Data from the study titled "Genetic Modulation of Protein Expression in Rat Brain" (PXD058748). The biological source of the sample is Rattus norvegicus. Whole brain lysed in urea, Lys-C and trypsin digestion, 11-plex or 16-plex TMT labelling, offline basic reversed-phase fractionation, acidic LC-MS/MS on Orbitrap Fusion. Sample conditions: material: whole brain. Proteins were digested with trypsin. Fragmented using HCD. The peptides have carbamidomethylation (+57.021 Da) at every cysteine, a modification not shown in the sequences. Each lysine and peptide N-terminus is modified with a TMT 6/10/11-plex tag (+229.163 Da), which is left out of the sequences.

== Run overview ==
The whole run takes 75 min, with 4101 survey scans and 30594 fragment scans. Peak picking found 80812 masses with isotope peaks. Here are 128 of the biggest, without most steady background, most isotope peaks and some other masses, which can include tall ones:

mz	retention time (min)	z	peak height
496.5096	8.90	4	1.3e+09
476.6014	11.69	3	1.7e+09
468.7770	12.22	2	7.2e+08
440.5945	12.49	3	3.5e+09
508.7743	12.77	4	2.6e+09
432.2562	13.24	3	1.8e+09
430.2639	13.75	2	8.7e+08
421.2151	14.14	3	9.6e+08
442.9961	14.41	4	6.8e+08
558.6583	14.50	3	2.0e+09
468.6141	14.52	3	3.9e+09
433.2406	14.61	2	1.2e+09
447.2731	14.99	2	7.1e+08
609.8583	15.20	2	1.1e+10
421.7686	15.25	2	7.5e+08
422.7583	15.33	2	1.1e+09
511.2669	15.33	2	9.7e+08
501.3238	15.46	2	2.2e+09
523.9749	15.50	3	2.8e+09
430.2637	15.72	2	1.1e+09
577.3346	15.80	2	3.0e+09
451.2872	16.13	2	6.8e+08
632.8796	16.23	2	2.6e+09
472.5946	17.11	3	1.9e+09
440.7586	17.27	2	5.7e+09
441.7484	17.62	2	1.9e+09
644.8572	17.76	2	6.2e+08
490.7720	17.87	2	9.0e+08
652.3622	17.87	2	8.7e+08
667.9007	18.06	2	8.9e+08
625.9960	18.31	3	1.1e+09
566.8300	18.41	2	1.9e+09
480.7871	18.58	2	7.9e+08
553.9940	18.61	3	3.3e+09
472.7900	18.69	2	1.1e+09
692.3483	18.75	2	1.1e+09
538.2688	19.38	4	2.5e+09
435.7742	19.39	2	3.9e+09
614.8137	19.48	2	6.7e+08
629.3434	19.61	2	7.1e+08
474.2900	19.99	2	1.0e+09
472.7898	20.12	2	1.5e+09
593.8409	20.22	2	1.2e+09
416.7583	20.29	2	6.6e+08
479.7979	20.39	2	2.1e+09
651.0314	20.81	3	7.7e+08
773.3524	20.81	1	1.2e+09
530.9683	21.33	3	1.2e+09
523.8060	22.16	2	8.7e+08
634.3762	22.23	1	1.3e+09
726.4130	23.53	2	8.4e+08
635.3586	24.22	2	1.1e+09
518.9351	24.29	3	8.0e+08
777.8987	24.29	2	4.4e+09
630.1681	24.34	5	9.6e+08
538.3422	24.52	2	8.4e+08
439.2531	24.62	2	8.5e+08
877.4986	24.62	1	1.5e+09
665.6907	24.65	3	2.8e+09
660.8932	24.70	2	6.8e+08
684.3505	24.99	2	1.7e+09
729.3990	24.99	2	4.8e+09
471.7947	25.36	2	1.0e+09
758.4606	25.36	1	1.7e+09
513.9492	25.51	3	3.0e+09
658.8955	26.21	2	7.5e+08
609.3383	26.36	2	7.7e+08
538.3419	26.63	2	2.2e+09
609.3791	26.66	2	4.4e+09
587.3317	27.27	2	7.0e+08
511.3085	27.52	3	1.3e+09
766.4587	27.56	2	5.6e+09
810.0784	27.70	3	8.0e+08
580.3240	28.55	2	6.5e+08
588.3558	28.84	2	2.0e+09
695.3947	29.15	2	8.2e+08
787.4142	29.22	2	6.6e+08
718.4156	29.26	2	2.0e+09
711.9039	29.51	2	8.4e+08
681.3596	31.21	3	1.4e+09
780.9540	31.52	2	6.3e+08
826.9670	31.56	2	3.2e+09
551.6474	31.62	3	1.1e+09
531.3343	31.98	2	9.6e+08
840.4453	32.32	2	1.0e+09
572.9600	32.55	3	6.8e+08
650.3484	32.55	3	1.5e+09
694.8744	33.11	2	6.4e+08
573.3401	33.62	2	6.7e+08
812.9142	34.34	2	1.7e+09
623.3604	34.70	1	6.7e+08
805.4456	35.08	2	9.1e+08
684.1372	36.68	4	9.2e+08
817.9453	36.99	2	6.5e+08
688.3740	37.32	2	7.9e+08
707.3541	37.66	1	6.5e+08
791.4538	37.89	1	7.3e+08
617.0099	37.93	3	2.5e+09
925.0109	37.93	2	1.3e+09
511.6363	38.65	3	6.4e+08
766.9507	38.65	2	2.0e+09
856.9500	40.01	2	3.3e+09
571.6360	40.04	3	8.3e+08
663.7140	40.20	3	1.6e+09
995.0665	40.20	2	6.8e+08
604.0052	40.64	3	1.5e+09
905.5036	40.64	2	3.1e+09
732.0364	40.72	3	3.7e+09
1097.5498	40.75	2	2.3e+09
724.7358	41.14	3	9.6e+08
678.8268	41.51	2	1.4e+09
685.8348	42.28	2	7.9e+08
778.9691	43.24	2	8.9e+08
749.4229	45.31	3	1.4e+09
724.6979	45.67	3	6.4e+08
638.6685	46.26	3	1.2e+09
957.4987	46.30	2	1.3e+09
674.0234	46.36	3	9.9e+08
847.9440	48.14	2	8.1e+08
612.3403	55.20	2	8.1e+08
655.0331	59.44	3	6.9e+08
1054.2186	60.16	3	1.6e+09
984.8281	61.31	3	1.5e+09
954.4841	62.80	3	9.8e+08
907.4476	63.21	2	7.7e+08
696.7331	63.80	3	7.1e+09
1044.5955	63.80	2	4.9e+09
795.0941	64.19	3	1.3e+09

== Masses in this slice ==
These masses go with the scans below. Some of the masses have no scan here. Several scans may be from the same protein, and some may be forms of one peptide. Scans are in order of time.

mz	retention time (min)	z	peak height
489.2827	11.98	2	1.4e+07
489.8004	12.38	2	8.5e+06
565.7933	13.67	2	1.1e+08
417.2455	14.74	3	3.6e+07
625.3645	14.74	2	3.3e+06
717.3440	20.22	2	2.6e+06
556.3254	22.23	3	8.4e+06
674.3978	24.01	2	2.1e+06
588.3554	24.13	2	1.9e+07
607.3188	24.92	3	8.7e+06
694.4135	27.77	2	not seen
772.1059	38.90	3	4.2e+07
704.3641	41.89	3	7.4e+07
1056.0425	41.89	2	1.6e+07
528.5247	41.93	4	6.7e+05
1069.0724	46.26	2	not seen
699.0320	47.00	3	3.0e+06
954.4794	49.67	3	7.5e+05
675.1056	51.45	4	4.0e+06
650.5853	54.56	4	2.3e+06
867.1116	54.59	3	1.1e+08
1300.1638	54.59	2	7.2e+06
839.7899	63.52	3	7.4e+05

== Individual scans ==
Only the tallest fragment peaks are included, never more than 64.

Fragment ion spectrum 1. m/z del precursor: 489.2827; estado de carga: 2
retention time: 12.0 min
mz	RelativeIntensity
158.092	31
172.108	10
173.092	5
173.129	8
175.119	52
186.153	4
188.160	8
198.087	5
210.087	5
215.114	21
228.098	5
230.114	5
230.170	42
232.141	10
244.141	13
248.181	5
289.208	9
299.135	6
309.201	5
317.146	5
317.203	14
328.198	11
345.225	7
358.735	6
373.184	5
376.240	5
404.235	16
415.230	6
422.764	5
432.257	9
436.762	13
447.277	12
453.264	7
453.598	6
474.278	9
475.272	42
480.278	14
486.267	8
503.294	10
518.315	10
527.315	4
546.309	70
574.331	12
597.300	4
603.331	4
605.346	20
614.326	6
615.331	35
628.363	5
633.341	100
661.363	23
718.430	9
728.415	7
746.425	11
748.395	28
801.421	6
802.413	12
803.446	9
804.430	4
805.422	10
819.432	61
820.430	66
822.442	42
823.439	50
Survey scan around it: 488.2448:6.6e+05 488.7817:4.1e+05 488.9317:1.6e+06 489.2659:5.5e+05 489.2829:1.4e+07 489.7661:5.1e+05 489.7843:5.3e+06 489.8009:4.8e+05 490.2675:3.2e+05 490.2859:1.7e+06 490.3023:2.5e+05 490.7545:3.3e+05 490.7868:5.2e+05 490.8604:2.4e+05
Annotated peaks: 175.119 is y1, 232.141 is y2, 345.225 is y3, 432.257 is y4, 503.294 is y5, 574.331 is y6, 661.363 is y7, 317.203 is b1, 404.235 is b2, 475.272 is b3, 546.309 is b4, 633.341 is b5, 746.425 is b6, 803.446 is b7, 158.092 is y1-NH3, 215.114 is y2-NH3, 328.198 is y3-NH3, 415.230 is y4-NH3, 486.267 is y5-NH3, 615.331 is b5-H2O, 728.415 is b6-H2O, 289.208 is a1, 376.240 is a2, 447.277 is a3, 518.315 is a4, 605.346 is a5, 718.430 is a6, 480.278 is precursor-H2O++, 230.114 is internal SAA, 317.146 is internal SAAS, 230.170 is whole tag
Ranking:
  SSAASLGR [99%]
From: Arf-GAP with GTPase, ANK repeat and PH domain-containing protein 2 (Agap2, Q8CGU4)

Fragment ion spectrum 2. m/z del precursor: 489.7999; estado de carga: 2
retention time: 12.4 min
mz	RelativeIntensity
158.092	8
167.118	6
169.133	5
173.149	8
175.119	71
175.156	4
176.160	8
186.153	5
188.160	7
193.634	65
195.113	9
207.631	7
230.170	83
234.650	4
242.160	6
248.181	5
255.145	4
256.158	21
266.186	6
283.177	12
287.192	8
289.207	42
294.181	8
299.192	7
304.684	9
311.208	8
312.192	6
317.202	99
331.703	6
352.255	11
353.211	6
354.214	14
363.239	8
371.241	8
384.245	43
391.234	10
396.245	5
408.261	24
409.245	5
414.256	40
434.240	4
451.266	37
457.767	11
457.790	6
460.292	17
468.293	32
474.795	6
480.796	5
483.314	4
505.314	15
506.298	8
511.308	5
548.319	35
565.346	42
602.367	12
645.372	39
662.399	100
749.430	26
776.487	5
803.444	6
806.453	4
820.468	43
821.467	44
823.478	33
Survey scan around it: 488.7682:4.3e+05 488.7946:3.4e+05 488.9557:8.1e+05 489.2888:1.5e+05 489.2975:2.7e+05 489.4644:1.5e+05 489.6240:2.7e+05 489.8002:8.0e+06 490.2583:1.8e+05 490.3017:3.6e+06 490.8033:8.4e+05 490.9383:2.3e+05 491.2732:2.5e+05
Annotated peaks: 175.119 is y1, 371.241 is y3, 468.293 is y4, 234.650 is y4++, 565.346 is y5, 283.177 is y5++, 662.399 is y6, 331.703 is y6++, 317.202 is b1, 414.256 is b2, 511.308 is b3, 158.092 is y1-NH3, 354.214 is y3-NH3, 451.266 is y4-NH3, 548.319 is y5-NH3, 645.372 is y6-NH3, 396.245 is b2-H2O, 289.207 is a1, 483.314 is a3, 480.796 is precursor-H2O++, 167.118 is internal PP-CO, 195.113 is internal PP, 294.181 is internal PPV, 391.234 is internal PPPV, 230.170 is whole tag
Ranking:
  SPPPPVR [95%]
From: TBC1 domain family, member 10b (Predicted) (Tbc1d10b, A6I9M3)

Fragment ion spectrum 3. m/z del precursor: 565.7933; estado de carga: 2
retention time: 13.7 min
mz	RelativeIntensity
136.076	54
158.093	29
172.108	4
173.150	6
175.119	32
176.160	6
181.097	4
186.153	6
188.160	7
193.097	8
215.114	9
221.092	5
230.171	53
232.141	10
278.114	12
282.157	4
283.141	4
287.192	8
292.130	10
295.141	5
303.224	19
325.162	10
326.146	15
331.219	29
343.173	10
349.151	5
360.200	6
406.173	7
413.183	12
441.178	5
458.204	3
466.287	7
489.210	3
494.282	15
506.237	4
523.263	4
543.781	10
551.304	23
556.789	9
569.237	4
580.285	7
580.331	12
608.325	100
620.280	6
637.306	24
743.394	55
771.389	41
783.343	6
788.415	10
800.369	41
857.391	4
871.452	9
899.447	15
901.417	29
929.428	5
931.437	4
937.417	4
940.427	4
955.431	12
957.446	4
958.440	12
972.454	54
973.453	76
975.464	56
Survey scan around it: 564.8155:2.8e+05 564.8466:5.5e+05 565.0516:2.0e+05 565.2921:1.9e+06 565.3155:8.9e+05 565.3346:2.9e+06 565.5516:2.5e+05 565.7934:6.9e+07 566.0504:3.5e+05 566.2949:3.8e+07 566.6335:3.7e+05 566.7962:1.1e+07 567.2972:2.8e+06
Annotated peaks: 175.119 is y1, 232.141 is y2, 360.200 is y3, 523.263 is y4, 580.285 is y5, 637.306 is y6, 800.369 is y7, 331.219 is b1, 494.282 is b2, 551.304 is b3, 608.325 is b4, 771.389 is b5, 899.447 is b6, 158.093 is y1-NH3, 215.114 is y2-NH3, 343.173 is y3-NH3, 506.237 is y4-NH3, 620.280 is y6-NH3, 783.343 is y7-NH3, 303.224 is a1, 466.287 is a2, 580.331 is a4, 743.394 is a5, 871.452 is a6, 556.789 is precursor-H2O++, 193.097 is internal YG-CO, 221.092 is internal YG, 278.114 is internal YGG, 292.130 is internal YQ, 349.151 is internal GYQ, 406.173 is internal GGYQ, 441.178 is internal YGGY, 136.076 is imm(Y), 230.171 is whole tag
Ranking:
  TYGGYQGR [99%]
From: Hyaluronan and proteoglycan link protein 1 (Hapln1, P03994)

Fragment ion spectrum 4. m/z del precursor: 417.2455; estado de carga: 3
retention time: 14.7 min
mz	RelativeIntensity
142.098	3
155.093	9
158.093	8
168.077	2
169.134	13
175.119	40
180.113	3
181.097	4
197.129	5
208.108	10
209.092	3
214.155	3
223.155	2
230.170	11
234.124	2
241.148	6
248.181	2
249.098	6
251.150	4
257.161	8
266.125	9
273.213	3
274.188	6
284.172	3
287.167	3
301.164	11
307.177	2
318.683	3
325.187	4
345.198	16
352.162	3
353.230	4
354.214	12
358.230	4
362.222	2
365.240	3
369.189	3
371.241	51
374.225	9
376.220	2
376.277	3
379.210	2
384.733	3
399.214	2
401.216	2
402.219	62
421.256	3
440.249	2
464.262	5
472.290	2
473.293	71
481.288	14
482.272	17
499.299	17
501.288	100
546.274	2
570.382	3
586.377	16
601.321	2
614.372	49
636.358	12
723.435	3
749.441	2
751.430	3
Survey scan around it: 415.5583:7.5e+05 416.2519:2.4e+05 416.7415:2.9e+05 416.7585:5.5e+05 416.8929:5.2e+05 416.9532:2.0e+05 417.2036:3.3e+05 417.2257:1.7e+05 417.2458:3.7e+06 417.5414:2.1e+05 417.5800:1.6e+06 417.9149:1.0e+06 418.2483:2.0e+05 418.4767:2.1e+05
Annotated peaks: 175.119 is y1, 274.188 is y2, 371.241 is y3, 499.299 is y4, 636.358 is y5, 318.683 is y5++, 749.441 is y6, 345.198 is b1, 402.219 is b2, 501.288 is b3, 614.372 is b4, 751.430 is b5, 376.220 is b5++, 440.249 is b6++, 158.093 is y1-NH3, 257.161 is y2-NH3, 353.230 is y3-H2O, 354.214 is y3-NH3, 481.288 is y4-H2O, 482.272 is y4-NH3, 374.225 is a2, 473.293 is a3, 586.377 is a4, 723.435 is a5, 169.134 is internal PV-CO, 197.129 is internal PV, 223.155 is internal LH-CO, 251.150 is internal LH, 266.125 is internal HQ, 325.187 is internal QPV, 379.210 is internal LHQ, 230.170 is whole tag
Ranking:
  DGVLHQPVR [99%]
From: Elongator complex protein 2 (Elp2, Q496Z0)

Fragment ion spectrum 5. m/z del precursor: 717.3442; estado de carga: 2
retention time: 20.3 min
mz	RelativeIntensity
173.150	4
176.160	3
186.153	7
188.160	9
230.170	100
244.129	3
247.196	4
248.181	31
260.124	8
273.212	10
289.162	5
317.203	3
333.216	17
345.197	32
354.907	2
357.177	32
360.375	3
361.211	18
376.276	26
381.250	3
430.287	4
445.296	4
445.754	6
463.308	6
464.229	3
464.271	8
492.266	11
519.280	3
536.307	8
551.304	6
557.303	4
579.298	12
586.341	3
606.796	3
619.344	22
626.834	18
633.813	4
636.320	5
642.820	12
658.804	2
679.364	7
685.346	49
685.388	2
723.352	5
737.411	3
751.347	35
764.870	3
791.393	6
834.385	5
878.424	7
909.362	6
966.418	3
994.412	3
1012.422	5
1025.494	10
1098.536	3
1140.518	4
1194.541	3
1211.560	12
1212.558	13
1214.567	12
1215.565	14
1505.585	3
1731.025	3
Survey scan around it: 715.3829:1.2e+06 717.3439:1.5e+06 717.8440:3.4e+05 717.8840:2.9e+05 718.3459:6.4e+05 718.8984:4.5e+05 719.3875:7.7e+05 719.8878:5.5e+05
Annotated peaks: 376.276 is y1, 536.307 is y2, 345.197 is b1, 492.266 is b2, 579.298 is b3, 636.320 is b4, 751.347 is b5, 519.280 is y2-NH3, 619.344 is y3-CH4SO, 791.393 is y5-CH4SO, 878.424 is y6-CH4SO, 1025.494 is y7-CH4SO, 834.385 is b6-CH4SO, 994.412 is b7-CH4SO, 317.203 is a1, 464.271 is a2, 551.304 is a3, 723.352 is a5, 685.346 is precursor-CH4SO++, 230.170 is whole tag
Ranking:
  DFSGDM(+15.99)CK [99%]
From: Nucleolar transcription factor 1 (Ubtf, P25977)

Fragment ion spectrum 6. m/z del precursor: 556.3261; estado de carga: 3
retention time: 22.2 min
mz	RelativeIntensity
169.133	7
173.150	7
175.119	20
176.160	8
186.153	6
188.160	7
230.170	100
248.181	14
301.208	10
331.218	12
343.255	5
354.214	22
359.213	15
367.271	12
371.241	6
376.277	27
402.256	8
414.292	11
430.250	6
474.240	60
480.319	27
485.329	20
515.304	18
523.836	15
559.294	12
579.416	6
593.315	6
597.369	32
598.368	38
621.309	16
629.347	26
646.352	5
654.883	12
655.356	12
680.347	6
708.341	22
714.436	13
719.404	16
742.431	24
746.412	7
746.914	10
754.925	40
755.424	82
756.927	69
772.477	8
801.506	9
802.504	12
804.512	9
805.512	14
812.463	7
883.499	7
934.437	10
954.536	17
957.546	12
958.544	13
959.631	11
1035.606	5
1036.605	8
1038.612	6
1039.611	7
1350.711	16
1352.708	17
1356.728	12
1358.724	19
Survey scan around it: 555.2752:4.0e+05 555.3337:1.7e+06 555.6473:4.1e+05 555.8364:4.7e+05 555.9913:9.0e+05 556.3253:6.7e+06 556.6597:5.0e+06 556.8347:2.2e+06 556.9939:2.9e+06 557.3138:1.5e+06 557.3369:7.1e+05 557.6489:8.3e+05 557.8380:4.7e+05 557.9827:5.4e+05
Annotated peaks: 376.277 is y1, 367.271 is y2++, 959.631 is y4, 480.319 is y4++, 523.836 is y5++, 597.369 is y6++, 654.883 is y7++, 359.213 is b1, 474.240 is b2, 621.309 is b3, 708.341 is b4, 934.437 is b6, 646.352 is b7++, 331.218 is a1, 593.315 is a3, 680.347 is a4, 230.170 is whole tag
Ranking:
  EDFSPEKK [99%]
From: Microtubule-associated protein 1B (Map1b, P15205)

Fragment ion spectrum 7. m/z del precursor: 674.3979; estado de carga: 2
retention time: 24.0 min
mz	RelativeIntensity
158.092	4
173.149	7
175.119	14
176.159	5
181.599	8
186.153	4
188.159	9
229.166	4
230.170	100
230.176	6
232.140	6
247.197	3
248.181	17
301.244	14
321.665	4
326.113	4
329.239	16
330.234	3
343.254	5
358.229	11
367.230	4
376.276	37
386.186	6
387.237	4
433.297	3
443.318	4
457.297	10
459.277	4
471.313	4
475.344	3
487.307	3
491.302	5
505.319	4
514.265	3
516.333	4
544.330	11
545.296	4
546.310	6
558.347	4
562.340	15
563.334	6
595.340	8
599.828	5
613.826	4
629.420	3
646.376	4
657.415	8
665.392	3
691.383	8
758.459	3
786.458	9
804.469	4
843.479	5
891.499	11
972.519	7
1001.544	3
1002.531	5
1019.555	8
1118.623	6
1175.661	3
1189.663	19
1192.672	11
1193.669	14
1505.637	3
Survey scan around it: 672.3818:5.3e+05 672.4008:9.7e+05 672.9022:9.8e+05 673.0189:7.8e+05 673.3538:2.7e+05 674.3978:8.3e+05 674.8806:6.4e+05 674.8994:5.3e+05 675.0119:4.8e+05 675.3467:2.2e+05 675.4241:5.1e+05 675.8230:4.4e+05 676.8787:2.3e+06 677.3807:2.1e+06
Annotated peaks: 376.276 is y1, 505.319 is y2, 562.340 is y3, 691.383 is y4, 804.469 is y5, 891.499 is y6, 1019.555 is y7, 329.239 is b1, 457.297 is b2, 544.330 is b3, 657.415 is b4, 786.458 is b5, 843.479 is b6, 972.519 is b7, 487.307 is y2-H2O, 1001.544 is y7-H2O, 1002.531 is y7-NH3, 301.244 is a1, 516.333 is a3, 629.420 is a4, 758.459 is a5, 665.392 is precursor-H2O++, 230.170 is whole tag
Ranking:
  VQSLEGEK [99%]
From: Microtubule-associated protein 1B (Map1b, P15205)

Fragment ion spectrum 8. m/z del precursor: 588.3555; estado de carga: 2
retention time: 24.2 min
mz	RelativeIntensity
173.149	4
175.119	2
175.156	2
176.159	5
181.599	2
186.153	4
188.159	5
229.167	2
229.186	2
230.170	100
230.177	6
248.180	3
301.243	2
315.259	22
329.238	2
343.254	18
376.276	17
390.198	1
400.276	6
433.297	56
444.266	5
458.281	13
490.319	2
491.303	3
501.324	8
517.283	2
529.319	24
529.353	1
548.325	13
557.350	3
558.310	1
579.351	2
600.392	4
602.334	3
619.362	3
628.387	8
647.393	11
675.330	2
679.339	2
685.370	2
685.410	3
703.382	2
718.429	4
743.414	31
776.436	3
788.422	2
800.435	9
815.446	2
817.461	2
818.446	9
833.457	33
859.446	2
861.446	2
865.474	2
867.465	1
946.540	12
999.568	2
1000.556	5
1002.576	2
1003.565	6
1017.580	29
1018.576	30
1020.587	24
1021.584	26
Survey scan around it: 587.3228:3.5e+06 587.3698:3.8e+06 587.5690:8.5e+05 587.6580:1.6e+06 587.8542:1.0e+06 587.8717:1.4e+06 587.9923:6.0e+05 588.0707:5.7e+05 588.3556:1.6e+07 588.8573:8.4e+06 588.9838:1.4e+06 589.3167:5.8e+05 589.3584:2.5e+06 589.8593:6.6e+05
Annotated peaks: 376.276 is y1, 433.297 is y2, 548.325 is y3, 647.393 is y4, 776.436 is y5, 833.457 is y6, 343.254 is b1, 400.276 is b2, 529.319 is b3, 628.387 is b4, 743.414 is b5, 800.435 is b6, 815.446 is y6-H2O, 315.259 is a1, 501.324 is a3, 600.392 is a4, 579.351 is precursor-H2O++, 230.170 is whole tag
Ranking:
  IGEVDGK [85%]
  LGEVDGK [10%]
The I/L forms fit the peaks equally well.
From: Dedicator of cytokinesis protein 4 (Dock4, A0A8I5ZNR8)

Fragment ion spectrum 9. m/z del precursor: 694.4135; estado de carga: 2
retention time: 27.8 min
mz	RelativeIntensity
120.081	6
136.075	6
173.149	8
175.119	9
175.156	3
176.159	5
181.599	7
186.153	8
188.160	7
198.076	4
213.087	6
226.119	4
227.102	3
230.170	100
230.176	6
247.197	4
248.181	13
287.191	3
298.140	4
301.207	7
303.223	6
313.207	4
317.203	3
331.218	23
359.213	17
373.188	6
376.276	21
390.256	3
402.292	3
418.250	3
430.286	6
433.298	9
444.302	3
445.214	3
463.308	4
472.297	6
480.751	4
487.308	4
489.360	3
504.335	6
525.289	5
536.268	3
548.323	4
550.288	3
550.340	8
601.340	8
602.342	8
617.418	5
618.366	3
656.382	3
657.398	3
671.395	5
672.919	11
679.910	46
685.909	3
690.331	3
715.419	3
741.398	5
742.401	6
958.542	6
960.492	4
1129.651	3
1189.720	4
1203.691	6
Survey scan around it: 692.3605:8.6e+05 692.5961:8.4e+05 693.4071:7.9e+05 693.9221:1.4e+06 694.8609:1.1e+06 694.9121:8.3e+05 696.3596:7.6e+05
Annotated peaks: 376.276 is y1, 433.298 is y2, 548.323 is y3, 958.542 is y7, 331.218 is b1, 430.286 is b2, 656.382 is b4, 715.419 is y5-NH3, 303.223 is a1, 402.292 is a2, 230.170 is whole tag
Ranking:
  TVPEAIDGK [99%]
From: Contactin-3 (Cntn3, Q62682)

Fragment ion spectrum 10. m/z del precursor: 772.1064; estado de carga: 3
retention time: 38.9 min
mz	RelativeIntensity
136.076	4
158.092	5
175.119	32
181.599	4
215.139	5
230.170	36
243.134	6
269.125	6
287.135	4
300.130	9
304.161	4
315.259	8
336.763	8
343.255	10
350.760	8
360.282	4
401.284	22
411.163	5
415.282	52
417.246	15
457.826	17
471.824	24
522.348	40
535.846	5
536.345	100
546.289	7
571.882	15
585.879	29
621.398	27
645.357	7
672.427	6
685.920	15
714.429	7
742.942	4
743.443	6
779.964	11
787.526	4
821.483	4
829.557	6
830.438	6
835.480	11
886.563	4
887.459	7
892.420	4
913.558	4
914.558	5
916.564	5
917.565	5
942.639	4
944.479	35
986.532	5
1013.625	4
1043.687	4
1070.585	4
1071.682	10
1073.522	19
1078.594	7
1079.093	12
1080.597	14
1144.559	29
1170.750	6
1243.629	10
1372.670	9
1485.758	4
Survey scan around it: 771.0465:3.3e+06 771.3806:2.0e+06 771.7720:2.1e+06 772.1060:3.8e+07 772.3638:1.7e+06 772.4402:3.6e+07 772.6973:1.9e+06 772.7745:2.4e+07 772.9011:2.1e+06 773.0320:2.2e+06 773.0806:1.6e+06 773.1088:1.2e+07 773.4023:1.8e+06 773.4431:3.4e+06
Annotated peaks: 175.119 is y1, 304.161 is y2, 417.246 is y3, 546.289 is y4, 645.357 is y5, 830.438 is y7, 887.459 is y8, 944.479 is y9, 1073.522 is y10, 1144.559 is y11, 1243.629 is y12, 1372.670 is y13, 1485.758 is y14, 986.532 is y16++, 343.255 is b1, 350.760 is b2++, 829.557 is b3, 415.282 is b3++, 942.639 is b4, 471.824 is b4++, 1071.682 is b5, 536.345 is b5++, 1170.750 is b6, 585.879 is b6++, 621.398 is b7++, 685.920 is b8++, 714.429 is b9++, 742.942 is b10++, 835.480 is b12++, 158.092 is y1-NH3, 287.135 is y2-NH3, 315.259 is a1, 1043.687 is a5, 215.139 is internal EL-CO, 243.134 is internal EL, 300.130 is internal GGGQ, 230.170 is whole tag, 743.443 is b10++ iso1
Ranking:
  LKELEVAEGGGQVELER [99%]
From: Hsp90 co-chaperone Cdc37 (Cdc37, Q63692)

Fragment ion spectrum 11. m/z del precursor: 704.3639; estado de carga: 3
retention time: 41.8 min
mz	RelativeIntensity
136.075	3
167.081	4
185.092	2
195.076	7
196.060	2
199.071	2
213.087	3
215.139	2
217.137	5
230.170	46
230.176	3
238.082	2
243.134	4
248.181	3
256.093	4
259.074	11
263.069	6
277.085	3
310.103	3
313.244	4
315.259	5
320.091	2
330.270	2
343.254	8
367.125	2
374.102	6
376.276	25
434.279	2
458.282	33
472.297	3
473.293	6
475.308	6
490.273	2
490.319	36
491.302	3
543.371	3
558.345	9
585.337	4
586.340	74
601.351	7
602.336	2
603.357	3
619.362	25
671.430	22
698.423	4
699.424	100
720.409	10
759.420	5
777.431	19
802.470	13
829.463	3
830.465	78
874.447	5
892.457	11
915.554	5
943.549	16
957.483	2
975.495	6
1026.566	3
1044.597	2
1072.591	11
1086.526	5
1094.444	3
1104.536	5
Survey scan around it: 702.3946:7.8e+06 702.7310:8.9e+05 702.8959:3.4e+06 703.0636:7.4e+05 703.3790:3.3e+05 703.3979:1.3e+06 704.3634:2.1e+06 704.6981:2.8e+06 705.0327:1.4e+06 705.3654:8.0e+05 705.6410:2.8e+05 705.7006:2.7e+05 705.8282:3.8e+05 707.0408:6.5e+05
Annotated peaks: 376.276 is y1, 490.319 is y2, 619.362 is y3, 720.409 is y4, 777.431 is y5, 892.457 is y6, 343.254 is b1, 458.282 is b2, 586.340 is b3, 699.424 is b4, 830.465 is b5, 943.549 is b6, 1072.591 is b7, 473.293 is y2-NH3, 601.351 is y3-H2O, 602.336 is y3-NH3, 759.420 is y5-H2O, 874.447 is y6-H2O, 975.495 is y7-CH4SO, 1104.536 is y8-CH4SO, 315.259 is a1, 558.345 is a3, 671.430 is a4, 802.470 is a5, 915.554 is a6, 1044.597 is a7, 215.139 is internal IE-CO, 243.134 is internal IE, 259.074 is internal EM(+15.99)-H2O, 263.069 is internal M(+15.99)D, 277.085 is internal EM(+15.99), 320.091 is internal M(+15.99)DG, 230.170 is whole tag
Ranking:
  IDQLMIEM(+15.99)DGTENK [99%]
From: Alpha-enolase (Eno1, P04764)

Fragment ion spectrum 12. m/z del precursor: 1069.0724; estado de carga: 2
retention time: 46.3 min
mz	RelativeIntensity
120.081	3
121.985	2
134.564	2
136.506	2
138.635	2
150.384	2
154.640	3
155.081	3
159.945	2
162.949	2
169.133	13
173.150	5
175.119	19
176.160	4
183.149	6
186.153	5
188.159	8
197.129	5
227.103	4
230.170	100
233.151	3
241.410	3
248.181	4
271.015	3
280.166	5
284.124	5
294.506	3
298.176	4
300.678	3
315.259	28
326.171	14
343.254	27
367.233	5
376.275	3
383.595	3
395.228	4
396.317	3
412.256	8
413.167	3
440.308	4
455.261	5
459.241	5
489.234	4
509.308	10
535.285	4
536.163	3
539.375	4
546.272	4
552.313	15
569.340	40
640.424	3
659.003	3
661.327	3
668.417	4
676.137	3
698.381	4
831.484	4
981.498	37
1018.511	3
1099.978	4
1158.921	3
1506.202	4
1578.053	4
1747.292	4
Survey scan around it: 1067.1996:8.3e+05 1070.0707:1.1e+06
Annotated peaks: 175.119 is y1, 569.340 is y5, 698.381 is y6, 981.498 is y9, 343.254 is b1, 440.308 is b2, 539.375 is b3, 668.417 is b4, 831.484 is b5, 455.261 is y4-NH3, 552.313 is y5-NH3, 315.259 is a1, 640.424 is a4, 280.166 is internal PTV-H2O, 284.124 is internal PGE, 298.176 is internal PTV, 326.171 is internal PVE, 395.228 is internal PPTV, 413.167 is internal PGEE, 489.234 is internal PVEY, 230.170 is whole tag
Ranking:
  LPVEYPLDPGEEPPTVR [99%]
From: FERM domain containing 4A (Frmd4a, A0A8I6AR03)

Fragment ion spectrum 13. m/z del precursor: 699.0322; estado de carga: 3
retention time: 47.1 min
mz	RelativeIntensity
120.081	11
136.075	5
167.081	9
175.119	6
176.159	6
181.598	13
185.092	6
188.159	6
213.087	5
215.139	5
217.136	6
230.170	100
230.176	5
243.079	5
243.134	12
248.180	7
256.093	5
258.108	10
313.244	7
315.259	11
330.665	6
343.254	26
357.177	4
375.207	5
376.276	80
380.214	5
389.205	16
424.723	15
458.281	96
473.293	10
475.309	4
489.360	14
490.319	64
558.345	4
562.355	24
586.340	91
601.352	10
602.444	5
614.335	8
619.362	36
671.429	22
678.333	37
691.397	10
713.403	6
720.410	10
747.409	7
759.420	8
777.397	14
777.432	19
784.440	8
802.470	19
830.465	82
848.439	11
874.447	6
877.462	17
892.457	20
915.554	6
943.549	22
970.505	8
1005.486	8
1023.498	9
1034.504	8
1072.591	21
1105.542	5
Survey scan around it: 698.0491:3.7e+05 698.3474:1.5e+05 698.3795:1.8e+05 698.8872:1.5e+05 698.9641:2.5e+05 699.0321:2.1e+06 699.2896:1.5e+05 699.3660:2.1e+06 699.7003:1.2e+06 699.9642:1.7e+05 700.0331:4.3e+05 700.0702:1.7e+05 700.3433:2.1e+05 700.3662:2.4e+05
Compared with scan 11, the neutral mass is about 16.00 Da lighter. Shared peaks include that scan's b6, b7, y1, y2, y3, y4, y5 and y6.
Annotated peaks: 376.276 is y1, 490.319 is y2, 619.362 is y3, 720.410 is y4, 777.432 is y5, 892.457 is y6, 1023.498 is y7, 343.254 is b1, 458.281 is b2, 586.340 is b3, 830.465 is b5, 943.549 is b6, 1072.591 is b7, 473.293 is y2-NH3, 601.352 is y3-H2O, 759.420 is y5-H2O, 380.214 is y5-H2O++, 874.447 is y6-H2O, 1005.486 is y7-H2O, 315.259 is a1, 558.345 is a3, 802.470 is a5, 915.554 is a6, 215.139 is internal IE-CO, 243.134 is internal IE, 357.177 is internal DQL, 230.170 is whole tag
Ranking:
  IDQLMIEMDGTENK [99%]
From: Alpha-enolase (Eno1, P04764)

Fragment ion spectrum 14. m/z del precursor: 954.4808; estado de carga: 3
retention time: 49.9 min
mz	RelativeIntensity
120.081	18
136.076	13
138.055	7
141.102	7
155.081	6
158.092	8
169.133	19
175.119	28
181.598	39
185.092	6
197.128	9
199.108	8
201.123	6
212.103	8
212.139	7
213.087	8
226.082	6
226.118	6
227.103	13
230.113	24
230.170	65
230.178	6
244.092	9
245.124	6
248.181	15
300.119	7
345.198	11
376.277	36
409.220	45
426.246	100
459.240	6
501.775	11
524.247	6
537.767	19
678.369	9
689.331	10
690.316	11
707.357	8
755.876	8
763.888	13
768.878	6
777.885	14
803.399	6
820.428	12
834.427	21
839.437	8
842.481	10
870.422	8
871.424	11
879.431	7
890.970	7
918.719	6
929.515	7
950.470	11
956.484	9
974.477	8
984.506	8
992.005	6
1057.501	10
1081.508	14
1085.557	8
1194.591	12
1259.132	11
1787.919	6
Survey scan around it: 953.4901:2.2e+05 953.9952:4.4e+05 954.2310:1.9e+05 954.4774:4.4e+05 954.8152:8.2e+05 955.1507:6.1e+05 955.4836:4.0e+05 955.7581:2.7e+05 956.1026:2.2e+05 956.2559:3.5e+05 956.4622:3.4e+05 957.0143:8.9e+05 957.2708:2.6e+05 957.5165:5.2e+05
Annotated peaks: 175.119 is y1, 409.220 is y3, 524.247 is y4, 879.431 is y8, 950.470 is y9, 1081.508 is y10, 1194.591 is y11, 1787.919 is y18, 1259.132 is y24++, 345.198 is b1, 690.316 is b4, 803.399 is b5, 537.767 is b7++, 777.885 is b13++, 834.427 is b14++, 890.970 is b15++, 956.484 is b16++, 992.005 is b17++, 158.092 is y1-NH3, 245.124 is y2-NH3, 1057.501 is b7-NH3, 768.878 is b13-H2O++, 212.103 is internal GPG, 226.118 is internal PAG, 120.081 is imm(F), 230.170 is whole tag
Ranking:
  DSEELRDPAGPGTLIMAAGVQDFSR [99%]
From: GRAM domain containing 4 (Gramd4, A0ABK0L2H7)

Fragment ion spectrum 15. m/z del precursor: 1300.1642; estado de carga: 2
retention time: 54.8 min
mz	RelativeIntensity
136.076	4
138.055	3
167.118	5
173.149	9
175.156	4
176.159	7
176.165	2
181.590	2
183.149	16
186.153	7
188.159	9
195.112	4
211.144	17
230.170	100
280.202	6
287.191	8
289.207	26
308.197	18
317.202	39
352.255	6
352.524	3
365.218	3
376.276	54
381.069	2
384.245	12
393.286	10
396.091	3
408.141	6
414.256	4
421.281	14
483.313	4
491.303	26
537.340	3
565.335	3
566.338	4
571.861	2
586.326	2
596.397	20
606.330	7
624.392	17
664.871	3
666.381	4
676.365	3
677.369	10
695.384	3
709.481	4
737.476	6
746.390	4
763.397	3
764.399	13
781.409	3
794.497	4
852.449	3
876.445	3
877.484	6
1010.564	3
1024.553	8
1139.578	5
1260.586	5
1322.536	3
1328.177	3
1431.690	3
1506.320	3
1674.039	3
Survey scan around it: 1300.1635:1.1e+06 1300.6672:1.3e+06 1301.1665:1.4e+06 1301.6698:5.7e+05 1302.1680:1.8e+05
Annotated peaks: 376.276 is y1, 491.303 is y2, 606.330 is y3, 677.369 is y4, 764.399 is y5, 877.484 is y6, 1024.553 is y7, 1139.578 is y8, 1431.690 is y10, 317.202 is b1, 414.256 is b2, 624.392 is b4, 737.476 is b5, 794.497 is b6, 1010.564 is b8, 746.390 is y5-H2O, 289.207 is a1, 483.313 is a3, 596.397 is a4, 709.481 is a5, 167.118 is internal PP-CO, 183.149 is internal PL-CO, 195.112 is internal PP, 211.144 is internal PL, 308.197 is internal PPL, 408.141 is internal YED, 421.281 is internal PPLI, 565.335 is internal PPLIGS, 136.076 is imm(Y), 230.170 is whole tag
Ranking:
  SPPLIGSESAYEDFLSADDK [99%]
From: Microtubule-associated protein 1B (Map1b, P15205)

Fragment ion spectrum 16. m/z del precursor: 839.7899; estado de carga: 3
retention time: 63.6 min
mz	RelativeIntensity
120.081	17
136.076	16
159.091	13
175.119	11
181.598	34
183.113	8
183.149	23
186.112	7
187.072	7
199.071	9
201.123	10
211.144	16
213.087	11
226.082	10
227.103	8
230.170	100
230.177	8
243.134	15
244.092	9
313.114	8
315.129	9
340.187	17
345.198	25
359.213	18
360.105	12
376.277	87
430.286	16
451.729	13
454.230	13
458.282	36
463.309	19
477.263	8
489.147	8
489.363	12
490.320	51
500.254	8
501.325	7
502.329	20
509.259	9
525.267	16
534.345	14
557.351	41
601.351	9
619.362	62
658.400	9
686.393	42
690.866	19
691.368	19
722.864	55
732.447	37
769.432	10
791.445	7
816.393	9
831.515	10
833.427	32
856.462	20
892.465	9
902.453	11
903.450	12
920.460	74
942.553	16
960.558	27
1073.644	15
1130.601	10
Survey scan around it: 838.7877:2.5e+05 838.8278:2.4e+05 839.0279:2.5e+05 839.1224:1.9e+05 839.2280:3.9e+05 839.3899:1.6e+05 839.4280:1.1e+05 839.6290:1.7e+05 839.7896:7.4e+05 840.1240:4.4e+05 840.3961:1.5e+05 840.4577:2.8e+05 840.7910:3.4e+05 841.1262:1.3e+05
Annotated peaks: 376.277 is y1, 490.320 is y2, 619.362 is y3, 732.447 is y4, 831.515 is y5, 960.558 is y6, 1073.644 is y7, 359.213 is b1, 458.282 is b2, 557.351 is b3, 686.393 is b4, 833.427 is b5, 920.460 is b6, 1130.601 is b8, 601.351 is y3-H2O, 942.553 is y6-H2O, 769.432 is b5-CH4SO, 856.462 is b6-CH4SO, 902.453 is b6-H2O, 430.286 is a2, 658.400 is a4, 892.465 is a6, 183.149 is internal PL-CO, 211.144 is internal PL, 226.082 is internal EN-H2O, 243.134 is internal LE, 244.092 is internal EN, 315.129 is internal ENA, 340.187 is internal PLE, 454.230 is internal PLEN, 525.267 is internal PLENA, 230.170 is whole tag, 903.450 is b6-H2O iso1
Ranking:
  EVVEM(+15.99)SPLENAIEVLENK [99%]
From: Dedicator of cytokinesis protein 4 (Dock4, A0A8I5ZNR8)

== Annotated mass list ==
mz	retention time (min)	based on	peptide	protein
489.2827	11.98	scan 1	SSAASLGR	Agap2
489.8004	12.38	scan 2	SPPPPVR	Tbc1d10b
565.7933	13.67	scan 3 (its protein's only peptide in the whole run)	TYGGYQGR	Hapln1 (rests on one peptide)
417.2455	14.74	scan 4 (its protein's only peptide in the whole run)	DGVLHQPVR	Elp2 (rests on one peptide)
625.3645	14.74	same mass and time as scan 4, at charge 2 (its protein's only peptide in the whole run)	DGVLHQPVR	Elp2 (rests on one peptide)
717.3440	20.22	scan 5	DFSGDM(+15.99)CK	Ubtf
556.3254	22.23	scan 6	EDFSPEKK	Map1b
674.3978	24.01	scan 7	VQSLEGEK	Map1b
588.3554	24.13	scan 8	IGEVDGK	Dock4
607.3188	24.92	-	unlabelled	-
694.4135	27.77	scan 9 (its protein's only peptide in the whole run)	TVPEAIDGK	Cntn3 (rests on one peptide)
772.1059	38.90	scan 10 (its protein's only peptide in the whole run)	LKELEVAEGGGQVELER	Cdc37 (rests on one peptide)
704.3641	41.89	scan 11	IDQLMIEM(+15.99)DGTENK	Eno1
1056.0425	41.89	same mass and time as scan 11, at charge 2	IDQLMIEM(+15.99)DGTENK	Eno1
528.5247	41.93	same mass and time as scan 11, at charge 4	IDQLMIEM(+15.99)DGTENK	Eno1
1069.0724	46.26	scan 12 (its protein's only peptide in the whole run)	LPVEYPLDPGEEPPTVR	Frmd4a (rests on one peptide)
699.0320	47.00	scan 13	IDQLMIEMDGTENK	Eno1
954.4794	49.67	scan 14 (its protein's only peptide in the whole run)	DSEELRDPAGPGTLIMAAGVQDFSR	Gramd4 (rests on one peptide)
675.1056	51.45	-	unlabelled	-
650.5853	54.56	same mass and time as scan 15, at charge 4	SPPLIGSESAYEDFLSADDK	Map1b
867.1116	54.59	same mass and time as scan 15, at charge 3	SPPLIGSESAYEDFLSADDK	Map1b
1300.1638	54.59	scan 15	SPPLIGSESAYEDFLSADDK	Map1b
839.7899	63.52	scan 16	EVVEM(+15.99)SPLENAIEVLENK	Dock4

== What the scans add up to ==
- Scans 6, 7 and 15: 3 peptides of Microtubule-associated protein 1B (Map1b, P15205). These scans cover residues 1393-1412, 1462-1469 and 1763-1770 of its 2461 residues.
- Scans 8 and 16: 2 peptides of Dedicator of cytokinesis protein 4 (Dock4, A0A8I5ZNR8). These scans cover residues 1180-1186 and 1471-1488 of its 1978 residues.